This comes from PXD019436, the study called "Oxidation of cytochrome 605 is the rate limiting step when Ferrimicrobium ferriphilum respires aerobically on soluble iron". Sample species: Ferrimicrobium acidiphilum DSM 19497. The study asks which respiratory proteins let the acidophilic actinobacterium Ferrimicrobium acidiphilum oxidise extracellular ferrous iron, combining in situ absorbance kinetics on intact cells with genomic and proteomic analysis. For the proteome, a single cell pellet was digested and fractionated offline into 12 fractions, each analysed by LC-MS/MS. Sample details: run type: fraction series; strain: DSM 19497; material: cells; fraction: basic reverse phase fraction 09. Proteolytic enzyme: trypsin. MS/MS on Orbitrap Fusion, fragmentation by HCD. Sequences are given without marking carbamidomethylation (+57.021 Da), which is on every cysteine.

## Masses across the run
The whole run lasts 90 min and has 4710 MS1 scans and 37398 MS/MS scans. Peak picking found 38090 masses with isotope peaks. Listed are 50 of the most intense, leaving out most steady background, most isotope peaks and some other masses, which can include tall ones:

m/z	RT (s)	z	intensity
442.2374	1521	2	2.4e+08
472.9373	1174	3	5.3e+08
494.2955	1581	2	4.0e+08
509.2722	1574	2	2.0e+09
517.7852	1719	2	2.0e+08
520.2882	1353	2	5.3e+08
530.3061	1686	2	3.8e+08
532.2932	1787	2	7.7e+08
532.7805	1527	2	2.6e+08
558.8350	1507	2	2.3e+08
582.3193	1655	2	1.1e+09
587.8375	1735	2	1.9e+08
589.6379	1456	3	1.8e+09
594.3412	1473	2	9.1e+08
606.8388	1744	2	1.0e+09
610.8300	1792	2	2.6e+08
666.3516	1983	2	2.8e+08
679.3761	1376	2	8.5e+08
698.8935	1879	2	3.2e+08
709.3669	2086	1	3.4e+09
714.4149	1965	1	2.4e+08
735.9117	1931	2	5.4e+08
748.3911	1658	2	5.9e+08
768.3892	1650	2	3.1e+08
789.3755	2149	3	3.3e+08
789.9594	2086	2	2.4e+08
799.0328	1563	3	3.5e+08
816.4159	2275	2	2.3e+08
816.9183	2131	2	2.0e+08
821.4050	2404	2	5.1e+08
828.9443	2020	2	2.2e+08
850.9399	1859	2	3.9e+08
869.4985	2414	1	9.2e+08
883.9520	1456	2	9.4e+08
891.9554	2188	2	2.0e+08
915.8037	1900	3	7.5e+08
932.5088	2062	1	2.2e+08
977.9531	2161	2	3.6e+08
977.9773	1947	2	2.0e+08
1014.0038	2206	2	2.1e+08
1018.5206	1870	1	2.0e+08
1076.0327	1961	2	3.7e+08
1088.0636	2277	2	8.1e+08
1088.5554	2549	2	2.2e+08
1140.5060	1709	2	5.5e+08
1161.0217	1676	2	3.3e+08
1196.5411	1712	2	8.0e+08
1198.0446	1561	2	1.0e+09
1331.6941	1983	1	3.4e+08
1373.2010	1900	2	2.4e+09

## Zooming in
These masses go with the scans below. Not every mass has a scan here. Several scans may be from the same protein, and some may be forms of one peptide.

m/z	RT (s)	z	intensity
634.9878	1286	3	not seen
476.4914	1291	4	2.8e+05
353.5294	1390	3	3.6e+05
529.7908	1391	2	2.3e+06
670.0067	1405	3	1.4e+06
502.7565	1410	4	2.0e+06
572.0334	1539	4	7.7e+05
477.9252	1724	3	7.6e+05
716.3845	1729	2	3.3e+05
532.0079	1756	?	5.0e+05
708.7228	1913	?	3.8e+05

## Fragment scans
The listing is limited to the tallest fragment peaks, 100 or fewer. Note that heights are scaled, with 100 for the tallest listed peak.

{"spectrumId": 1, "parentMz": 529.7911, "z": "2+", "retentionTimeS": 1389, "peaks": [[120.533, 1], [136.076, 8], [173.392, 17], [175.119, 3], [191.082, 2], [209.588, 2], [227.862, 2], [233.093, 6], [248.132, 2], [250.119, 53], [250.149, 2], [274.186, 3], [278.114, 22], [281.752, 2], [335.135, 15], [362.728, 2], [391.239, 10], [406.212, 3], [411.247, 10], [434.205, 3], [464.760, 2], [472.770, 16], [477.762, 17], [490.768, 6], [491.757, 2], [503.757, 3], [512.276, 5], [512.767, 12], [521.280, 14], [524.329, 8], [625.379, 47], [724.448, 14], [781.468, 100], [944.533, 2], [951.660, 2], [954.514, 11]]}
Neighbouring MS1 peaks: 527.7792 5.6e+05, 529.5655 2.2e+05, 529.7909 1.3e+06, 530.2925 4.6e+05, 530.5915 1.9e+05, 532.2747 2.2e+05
What each peak is: 136.076 -> Y immonium; 175.119 -> y1; 250.119 -> a2; 274.186 -> y2; 278.114 -> b2; 335.135 -> b3; 362.728 -> y6++; 391.239 -> y7++; 406.212 -> a4; 411.247 -> y3; 434.205 -> b4; 472.770 -> y8++; 521.280 -> precursor-NH3++; 524.329 -> y4; 625.379 -> y5; 724.448 -> y6; 781.468 -> y7; 944.533 -> y8
Proposed sequence: NYGVTLHVR
Estimated probability: 0.99
Source protein: Aspartokinase (ask, A0A0D8FUD5)

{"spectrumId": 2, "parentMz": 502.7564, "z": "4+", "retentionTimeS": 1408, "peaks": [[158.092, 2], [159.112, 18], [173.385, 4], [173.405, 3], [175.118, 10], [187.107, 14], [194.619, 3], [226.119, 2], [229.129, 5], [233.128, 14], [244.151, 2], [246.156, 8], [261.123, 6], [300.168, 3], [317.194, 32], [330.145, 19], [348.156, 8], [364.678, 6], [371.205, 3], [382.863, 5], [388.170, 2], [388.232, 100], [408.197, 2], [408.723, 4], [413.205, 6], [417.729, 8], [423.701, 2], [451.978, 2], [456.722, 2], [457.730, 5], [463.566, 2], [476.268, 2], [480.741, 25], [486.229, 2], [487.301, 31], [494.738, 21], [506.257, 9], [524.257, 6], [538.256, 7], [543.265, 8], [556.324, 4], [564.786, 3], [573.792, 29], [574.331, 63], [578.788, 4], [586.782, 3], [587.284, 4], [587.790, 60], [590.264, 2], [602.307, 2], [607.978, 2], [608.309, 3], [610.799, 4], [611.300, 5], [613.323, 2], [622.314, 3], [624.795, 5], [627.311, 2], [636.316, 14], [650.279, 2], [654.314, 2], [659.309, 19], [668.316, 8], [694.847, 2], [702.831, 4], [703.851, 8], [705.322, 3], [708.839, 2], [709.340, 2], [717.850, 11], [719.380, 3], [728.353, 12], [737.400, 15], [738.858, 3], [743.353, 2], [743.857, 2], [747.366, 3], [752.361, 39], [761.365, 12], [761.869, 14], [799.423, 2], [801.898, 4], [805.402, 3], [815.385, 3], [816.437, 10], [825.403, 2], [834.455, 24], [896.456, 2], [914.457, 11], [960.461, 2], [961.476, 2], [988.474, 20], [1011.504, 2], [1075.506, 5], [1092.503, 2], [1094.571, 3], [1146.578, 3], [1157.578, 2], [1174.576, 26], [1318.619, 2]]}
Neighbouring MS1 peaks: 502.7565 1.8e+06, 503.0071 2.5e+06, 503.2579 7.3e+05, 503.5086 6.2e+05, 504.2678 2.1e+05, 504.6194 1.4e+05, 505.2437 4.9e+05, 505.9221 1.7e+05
What each peak is: 158.092 -> y1-NH3; 159.112 -> a2; 175.118 -> y1; 187.107 -> b2; 194.619 -> y4++; 226.119 -> internal-PQ; 229.129 -> y2-NH3; 233.128 -> internal-PY-CO; 244.151 -> y5++; 246.156 -> y2; 261.123 -> internal-PY; 300.168 -> y3-NH3; 317.194 -> y3; 330.145 -> internal-PYS-H2O; 348.156 -> internal-PYS; 371.205 -> y4-NH3; 388.232 -> y4; 408.723 -> y8-H2O++; 417.729 -> y8++; 457.730 -> b8++; 476.268 -> internal-PQLH; 487.301 -> y5; 506.257 -> b9++; 556.324 -> y6-H2O; 574.331 -> y6; 578.788 -> b10-H2O++; 587.790 -> b10++; 607.978 -> y16+++; 608.309 -> y16+++ M+1; 613.323 -> internal-PQLHH; 627.311 -> b11-H2O++; 636.316 -> b11++; 708.839 -> b12-H2O++; 709.340 -> b12-NH3++; 717.850 -> b12++; 719.380 -> y7-H2O; 728.353 -> internal-PQLHHD; 737.400 -> y7; 752.361 -> b13-H2O++; 761.365 -> b13++; 761.869 -> b13++ M+1; 799.423 -> b7; 801.898 -> b14-H2O++; 816.437 -> y8-H2O; 834.455 -> y8; 914.457 -> b8; 1011.504 -> b9; 1094.571 -> y10; 1146.578 -> a10; 1174.576 -> b10
Proposed sequence: VSPQLHHDPYPYSVAAAR
Estimated probability: 0.99
Source protein: Bacterial extracellular solute-binding protein (FEAC_15970, A0A0D8FTR0)

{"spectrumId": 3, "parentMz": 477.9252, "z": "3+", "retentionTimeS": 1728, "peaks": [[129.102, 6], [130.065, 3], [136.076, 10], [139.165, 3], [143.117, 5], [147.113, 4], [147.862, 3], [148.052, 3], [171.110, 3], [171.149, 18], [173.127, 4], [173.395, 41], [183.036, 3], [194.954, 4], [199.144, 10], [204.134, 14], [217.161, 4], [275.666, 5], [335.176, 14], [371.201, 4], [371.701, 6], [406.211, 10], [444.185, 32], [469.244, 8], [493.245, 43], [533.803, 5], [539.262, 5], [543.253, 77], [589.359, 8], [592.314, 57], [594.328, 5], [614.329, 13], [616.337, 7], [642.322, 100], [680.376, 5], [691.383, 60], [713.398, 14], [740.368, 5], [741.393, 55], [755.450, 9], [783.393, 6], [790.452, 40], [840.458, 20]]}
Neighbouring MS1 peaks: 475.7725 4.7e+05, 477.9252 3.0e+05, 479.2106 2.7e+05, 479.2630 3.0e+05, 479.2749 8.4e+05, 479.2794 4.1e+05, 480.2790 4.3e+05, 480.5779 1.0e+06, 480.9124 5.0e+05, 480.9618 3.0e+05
What each peak is: 129.102 -> y1-H2O; 147.113 -> y1; 171.149 -> internal-VV-CO; 199.144 -> internal-VV; 204.134 -> y2; 335.176 -> y3; 371.201 -> b7++; 406.211 -> y4; 444.185 -> b4; 493.245 -> y5; 543.253 -> b5; 592.314 -> y6; 614.329 -> a6; 642.322 -> b6; 691.383 -> y7; 713.398 -> a7; 741.393 -> b7; 790.452 -> y8; 840.458 -> b8
Proposed sequence: RGDDVVVVVSAMGK
Estimated probability: 0.99
Source protein: Aspartokinase (ask, A0A0D8FUD5)

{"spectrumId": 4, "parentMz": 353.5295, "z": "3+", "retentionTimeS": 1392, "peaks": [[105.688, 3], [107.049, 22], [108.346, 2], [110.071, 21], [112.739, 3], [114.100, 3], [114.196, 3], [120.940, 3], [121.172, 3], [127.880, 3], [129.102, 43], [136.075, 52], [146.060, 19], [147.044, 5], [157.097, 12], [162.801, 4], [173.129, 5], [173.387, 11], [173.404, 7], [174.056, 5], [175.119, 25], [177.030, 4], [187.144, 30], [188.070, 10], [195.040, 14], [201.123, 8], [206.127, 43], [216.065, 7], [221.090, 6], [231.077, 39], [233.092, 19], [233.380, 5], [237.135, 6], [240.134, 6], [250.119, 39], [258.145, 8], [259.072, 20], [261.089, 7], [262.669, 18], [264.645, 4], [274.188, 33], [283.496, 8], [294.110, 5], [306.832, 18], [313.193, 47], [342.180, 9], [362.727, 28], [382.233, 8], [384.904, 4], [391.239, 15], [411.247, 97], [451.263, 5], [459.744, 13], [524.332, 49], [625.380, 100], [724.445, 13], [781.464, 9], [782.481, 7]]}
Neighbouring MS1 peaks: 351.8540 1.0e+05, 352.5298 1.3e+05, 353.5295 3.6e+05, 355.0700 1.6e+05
Same neutral mass as scan 1, in a different charge state and at about the same time. Shared peaks include scan 1's y2, y3, y4, y5, y6, y6++, y7 and y7++.
What each peak is: 110.071 -> H immonium; 129.102 -> internal-GV-CO; 136.075 -> Y immonium; 157.097 -> internal-GV; 173.129 -> internal-VT-CO; 175.119 -> y1; 201.123 -> internal-VT; 206.127 -> y3++; 221.090 -> internal-YG; 237.135 -> internal-HV; 240.134 -> internal-GVT-H2O; 250.119 -> a2; 258.145 -> internal-GVT; 261.089 -> b2-NH3; 262.669 -> y4++; 274.188 -> y2; 313.193 -> y5++; 362.727 -> y6++; 382.233 -> y7-H2O++; 391.239 -> y7++; 411.247 -> y3; 451.263 -> internal-VTLH; 524.332 -> y4; 625.380 -> y5; 724.445 -> y6; 781.464 -> y7
Proposed sequence: NYGVTLHVR
Estimated probability: 0.99
Source protein: Aspartokinase (ask, A0A0D8FUD5)

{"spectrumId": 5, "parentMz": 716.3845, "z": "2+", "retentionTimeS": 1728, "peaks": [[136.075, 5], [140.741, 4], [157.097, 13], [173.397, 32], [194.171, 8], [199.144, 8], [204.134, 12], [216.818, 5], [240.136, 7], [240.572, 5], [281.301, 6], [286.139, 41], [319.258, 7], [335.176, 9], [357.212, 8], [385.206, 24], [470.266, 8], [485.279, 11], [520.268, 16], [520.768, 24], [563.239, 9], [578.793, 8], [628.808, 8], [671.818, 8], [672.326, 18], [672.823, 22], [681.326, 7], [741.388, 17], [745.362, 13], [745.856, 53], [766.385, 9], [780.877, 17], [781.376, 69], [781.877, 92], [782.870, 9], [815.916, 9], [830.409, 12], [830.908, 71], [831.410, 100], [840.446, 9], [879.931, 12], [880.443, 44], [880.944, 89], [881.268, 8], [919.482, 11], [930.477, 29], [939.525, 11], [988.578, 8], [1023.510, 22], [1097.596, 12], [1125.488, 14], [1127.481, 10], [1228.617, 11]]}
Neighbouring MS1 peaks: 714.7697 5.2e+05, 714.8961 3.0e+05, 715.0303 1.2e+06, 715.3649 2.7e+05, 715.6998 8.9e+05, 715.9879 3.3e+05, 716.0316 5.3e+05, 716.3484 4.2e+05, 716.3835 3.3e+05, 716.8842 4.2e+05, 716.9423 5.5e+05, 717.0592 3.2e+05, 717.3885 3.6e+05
Same neutral mass as scan 3, in a different charge state and at about the same time. The peaks in common include scan 3's b7, b8, y2 and y3.
What each peak is: 204.134 -> y2; 335.176 -> y3; 470.266 -> b9++; 741.388 -> b7; 840.446 -> b8; 939.525 -> b9; 988.578 -> y10; 1097.596 -> b11; 1228.617 -> b12
Proposed sequence: RGDDVVVVVSAMGK
Estimated probability: 0.90
Source protein: Aspartokinase (ask, A0A0D8FUD5)

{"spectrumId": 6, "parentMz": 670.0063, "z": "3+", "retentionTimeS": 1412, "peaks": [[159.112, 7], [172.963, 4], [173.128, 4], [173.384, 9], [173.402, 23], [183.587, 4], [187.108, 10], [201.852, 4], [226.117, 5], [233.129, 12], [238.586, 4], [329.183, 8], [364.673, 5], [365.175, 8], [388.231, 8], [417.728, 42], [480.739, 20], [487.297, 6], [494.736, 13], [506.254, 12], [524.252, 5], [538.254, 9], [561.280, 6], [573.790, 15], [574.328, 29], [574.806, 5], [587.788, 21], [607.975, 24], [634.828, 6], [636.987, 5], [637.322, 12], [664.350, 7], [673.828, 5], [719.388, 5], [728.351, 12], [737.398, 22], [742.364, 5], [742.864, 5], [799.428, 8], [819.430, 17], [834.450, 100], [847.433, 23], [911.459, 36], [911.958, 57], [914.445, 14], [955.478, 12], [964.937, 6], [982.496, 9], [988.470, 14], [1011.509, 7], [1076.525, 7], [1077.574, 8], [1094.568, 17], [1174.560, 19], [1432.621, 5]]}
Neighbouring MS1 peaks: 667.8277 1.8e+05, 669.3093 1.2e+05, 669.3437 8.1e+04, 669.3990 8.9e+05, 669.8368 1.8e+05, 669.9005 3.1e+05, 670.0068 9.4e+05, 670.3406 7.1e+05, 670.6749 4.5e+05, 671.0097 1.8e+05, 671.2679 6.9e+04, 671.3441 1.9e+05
Same neutral mass as scan 2, in a different charge state and at about the same time. The peaks in common include scan 2's y4, y5, y6, y7, y8, y8++, y10 and y16+++.
What each peak is: 159.112 -> a2; 187.108 -> b2; 226.117 -> internal-PQ; 329.183 -> internal-SVAA; 388.231 -> y4; 417.728 -> y8++; 487.297 -> y5; 506.254 -> b9++; 574.328 -> y6; 587.788 -> b10++; 607.975 -> y16+++; 636.987 -> y17+++; 637.322 -> y17+++ M+1; 673.828 -> y12++; 719.388 -> y7-H2O; 728.351 -> internal-PQLHHD; 737.398 -> y7; 742.364 -> y13++; 742.864 -> y13++ M+1; 799.428 -> b7; 834.450 -> y8; 911.459 -> y16++; 911.958 -> y16++ M+1; 914.445 -> b8; 1011.509 -> b9; 1094.568 -> y10; 1174.560 -> b10
Proposed sequence: VSPQLHHDPYPYSVAAAR
Estimated probability: 0.99
Source protein: Bacterial extracellular solute-binding protein (FEAC_15970, A0A0D8FTR0)

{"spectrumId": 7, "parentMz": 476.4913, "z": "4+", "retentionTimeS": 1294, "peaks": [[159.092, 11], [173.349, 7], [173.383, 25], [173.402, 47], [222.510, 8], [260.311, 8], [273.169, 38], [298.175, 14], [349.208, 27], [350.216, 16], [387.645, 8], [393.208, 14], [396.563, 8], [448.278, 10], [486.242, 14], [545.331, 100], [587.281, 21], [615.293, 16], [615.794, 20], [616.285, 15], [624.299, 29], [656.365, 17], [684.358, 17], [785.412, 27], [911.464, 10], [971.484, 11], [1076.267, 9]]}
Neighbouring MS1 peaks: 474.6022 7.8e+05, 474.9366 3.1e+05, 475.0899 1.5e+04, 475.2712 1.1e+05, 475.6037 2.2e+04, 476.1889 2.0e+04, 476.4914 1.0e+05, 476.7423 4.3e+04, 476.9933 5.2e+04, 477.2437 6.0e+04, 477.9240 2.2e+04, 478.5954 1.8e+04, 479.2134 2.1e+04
What each peak is: 159.092 -> W immonium; 273.169 -> y5++; 298.175 -> internal-PVT; 349.208 -> y3; 393.208 -> b6++; 448.278 -> y4; 486.242 -> b7++; 545.331 -> y5; 587.281 -> b9++; 615.794 -> b10++; 656.365 -> y6-NH3; 684.358 -> b5; 785.412 -> b6; 971.484 -> b7
Proposed sequence: LRHNYTWSDGQPVTTK
Estimated probability: 0.99
Source protein: Bacterial extracellular solute-binding protein (FEAC_15970, A0A0D8FTR0)

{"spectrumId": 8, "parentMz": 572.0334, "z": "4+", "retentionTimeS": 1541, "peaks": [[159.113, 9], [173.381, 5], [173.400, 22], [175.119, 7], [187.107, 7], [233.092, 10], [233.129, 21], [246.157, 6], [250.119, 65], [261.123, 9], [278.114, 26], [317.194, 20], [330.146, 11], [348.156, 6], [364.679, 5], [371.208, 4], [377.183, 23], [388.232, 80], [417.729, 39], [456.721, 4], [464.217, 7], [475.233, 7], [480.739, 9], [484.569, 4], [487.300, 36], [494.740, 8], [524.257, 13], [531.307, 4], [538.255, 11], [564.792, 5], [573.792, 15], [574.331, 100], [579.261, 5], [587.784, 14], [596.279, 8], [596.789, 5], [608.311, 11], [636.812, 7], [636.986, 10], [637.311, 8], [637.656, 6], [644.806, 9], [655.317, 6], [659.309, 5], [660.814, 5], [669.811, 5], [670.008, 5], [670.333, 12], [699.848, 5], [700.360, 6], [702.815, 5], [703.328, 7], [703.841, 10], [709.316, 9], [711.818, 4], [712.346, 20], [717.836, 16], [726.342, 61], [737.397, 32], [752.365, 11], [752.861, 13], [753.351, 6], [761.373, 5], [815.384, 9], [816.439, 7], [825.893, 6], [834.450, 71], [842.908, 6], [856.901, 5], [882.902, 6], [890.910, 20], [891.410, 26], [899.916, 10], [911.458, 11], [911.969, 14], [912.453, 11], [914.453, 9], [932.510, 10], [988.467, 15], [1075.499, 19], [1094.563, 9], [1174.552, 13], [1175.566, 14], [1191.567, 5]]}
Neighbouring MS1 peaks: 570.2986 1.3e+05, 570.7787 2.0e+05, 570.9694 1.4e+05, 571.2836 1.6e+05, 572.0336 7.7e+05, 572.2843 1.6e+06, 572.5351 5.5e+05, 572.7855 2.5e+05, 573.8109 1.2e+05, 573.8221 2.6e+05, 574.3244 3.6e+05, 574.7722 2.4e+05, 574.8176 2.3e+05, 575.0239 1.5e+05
Against scan 6, this peptide measures about 277.11 Da heavier. The peaks in common include that scan's y5, y6, y7, y8, y8++, y10, y16++ and y17+++. Moved by the same mass, divided by the ion's charge: scan 6's b2 to 464.217 (b4 here), b8 to 1191.567 (b10 here), b9++ to 644.806 (b11++ here), b10++ to 726.342 (b12++ here).
What each peak is: 159.113 -> internal-VS-CO; 175.119 -> y1; 187.107 -> internal-VS; 233.129 -> internal-PY-CO; 246.157 -> y2; 250.119 -> a2; 261.123 -> internal-PY; 278.114 -> b2; 317.194 -> y3; 330.146 -> internal-PYS-H2O; 348.156 -> internal-PYS; 371.208 -> y4-NH3; 377.183 -> b3; 388.232 -> y4; 417.729 -> y8++; 464.217 -> b4; 487.300 -> y5; 574.331 -> y6; 596.279 -> b10++; 596.789 -> y11-NH3++; 636.986 -> y17+++; 644.806 -> b11++; 670.008 -> y18+++; 726.342 -> b12++; 737.397 -> y7; 816.439 -> y8-H2O; 834.450 -> y8; 890.910 -> b15-H2O++; 891.410 -> b15-NH3++; 899.916 -> b15++; 911.458 -> y16++; 1094.563 -> y10; 1191.567 -> b10
Proposed sequence: NYVSPQLHHDPYPYSVAAAR
Estimated probability: 0.99
Source protein: Bacterial extracellular solute-binding protein (FEAC_15970, A0A0D8FTR0)

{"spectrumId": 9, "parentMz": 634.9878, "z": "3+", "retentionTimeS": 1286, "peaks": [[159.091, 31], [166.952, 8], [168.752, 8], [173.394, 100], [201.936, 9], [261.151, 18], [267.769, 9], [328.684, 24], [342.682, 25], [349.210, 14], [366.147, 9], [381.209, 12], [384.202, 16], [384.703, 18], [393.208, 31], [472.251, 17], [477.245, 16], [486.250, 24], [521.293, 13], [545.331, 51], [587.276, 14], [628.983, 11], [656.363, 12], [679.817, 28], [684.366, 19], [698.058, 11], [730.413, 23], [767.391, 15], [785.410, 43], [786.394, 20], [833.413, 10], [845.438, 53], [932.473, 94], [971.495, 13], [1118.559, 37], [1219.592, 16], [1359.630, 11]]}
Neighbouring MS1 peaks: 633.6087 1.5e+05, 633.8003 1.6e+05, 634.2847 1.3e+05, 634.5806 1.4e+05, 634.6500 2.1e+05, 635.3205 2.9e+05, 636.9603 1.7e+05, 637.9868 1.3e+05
The same neutral mass as scan 7, in a different charge state and at about the same time. Recurring here: scan 7's b5, b6, b6++, b7, b7++, b9++, y3 and y5.
What each peak is: 159.091 -> W immonium; 261.151 -> b4++; 328.684 -> y6-NH3++; 342.682 -> b5++; 349.210 -> y3; 384.202 -> b6-H2O++; 393.208 -> b6++; 477.245 -> b7-H2O++; 486.250 -> b7++; 521.293 -> b4; 545.331 -> y5; 587.276 -> b9++; 628.983 -> precursor-H2O+++; 656.363 -> y6-NH3; 679.817 -> b11++; 684.366 -> b5; 730.413 -> y7; 767.391 -> b6-H2O; 785.410 -> b6; 845.438 -> y8; 932.473 -> y9; 971.495 -> b7; 1118.559 -> y10; 1219.592 -> y11
Proposed sequence: LRHNYTWSDGQPVTTK
Estimated probability: 0.99
Source protein: Bacterial extracellular solute-binding protein (FEAC_15970, A0A0D8FTR0)

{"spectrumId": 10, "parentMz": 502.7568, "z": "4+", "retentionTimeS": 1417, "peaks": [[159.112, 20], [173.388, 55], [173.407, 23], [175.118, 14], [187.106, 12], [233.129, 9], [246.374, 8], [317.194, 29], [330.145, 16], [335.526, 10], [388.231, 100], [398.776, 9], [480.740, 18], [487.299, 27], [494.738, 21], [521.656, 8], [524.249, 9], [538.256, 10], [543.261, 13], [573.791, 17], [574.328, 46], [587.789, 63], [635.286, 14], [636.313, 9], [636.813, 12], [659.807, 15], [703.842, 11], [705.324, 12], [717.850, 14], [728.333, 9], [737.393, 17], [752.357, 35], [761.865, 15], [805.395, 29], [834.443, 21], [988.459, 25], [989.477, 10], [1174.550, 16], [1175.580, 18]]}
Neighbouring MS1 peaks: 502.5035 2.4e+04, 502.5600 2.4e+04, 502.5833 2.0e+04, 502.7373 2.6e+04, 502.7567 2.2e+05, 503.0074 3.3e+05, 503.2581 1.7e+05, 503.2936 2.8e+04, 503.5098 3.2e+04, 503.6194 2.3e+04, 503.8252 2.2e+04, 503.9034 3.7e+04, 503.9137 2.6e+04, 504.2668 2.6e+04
The same neutral mass as scan 6, at another charge and at about the same time. Recurring here: that scan's b2, b10, b10++, y4, y5, y6, y7 and y8.
What each peak is: 159.112 -> a2; 175.118 -> y1; 187.106 -> b2; 317.194 -> y3; 388.231 -> y4; 487.299 -> y5; 574.328 -> y6; 587.789 -> b10++; 636.313 -> b11++; 636.813 -> b11++ M+1; 717.850 -> b12++; 737.393 -> y7; 752.357 -> b13-H2O++; 834.443 -> y8; 1174.550 -> b10
Proposed sequence: VSPQLHHDPYPYSVAAAR
Estimated probability: 0.90
Source protein: Bacterial extracellular solute-binding protein (FEAC_15970, A0A0D8FTR0)

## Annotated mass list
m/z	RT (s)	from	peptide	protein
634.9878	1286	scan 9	LRHNYTWSDGQPVTTK	Bacterial extracellular solute-binding protein (A0A0D8FTR0)
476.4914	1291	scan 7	LRHNYTWSDGQPVTTK	Bacterial extracellular solute-binding protein (A0A0D8FTR0)
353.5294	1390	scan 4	NYGVTLHVR	ask
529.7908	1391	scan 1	NYGVTLHVR	ask
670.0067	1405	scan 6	VSPQLHHDPYPYSVAAAR	Bacterial extracellular solute-binding protein (A0A0D8FTR0)
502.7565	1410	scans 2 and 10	VSPQLHHDPYPYSVAAAR	Bacterial extracellular solute-binding protein (A0A0D8FTR0)
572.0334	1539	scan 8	NYVSPQLHHDPYPYSVAAAR	Bacterial extracellular solute-binding protein (A0A0D8FTR0)
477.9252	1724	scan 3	RGDDVVVVVSAMGK	ask
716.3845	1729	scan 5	RGDDVVVVVSAMGK	ask
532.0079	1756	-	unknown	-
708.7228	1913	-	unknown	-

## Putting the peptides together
- Scans 1, 3, 4 and 5: 2 peptides of Aspartokinase (ask, A0A0D8FUD5). These scans cover residues 20-33 and 209-217 of its 390 residues.
- Scans 2, 6, 7, 8, 9 and 10: 3 peptides of Bacterial extracellular solute-binding protein (FEAC_15970, A0A0D8FTR0). These scans cover residues 147-162 and 419-438 of its 637 residues.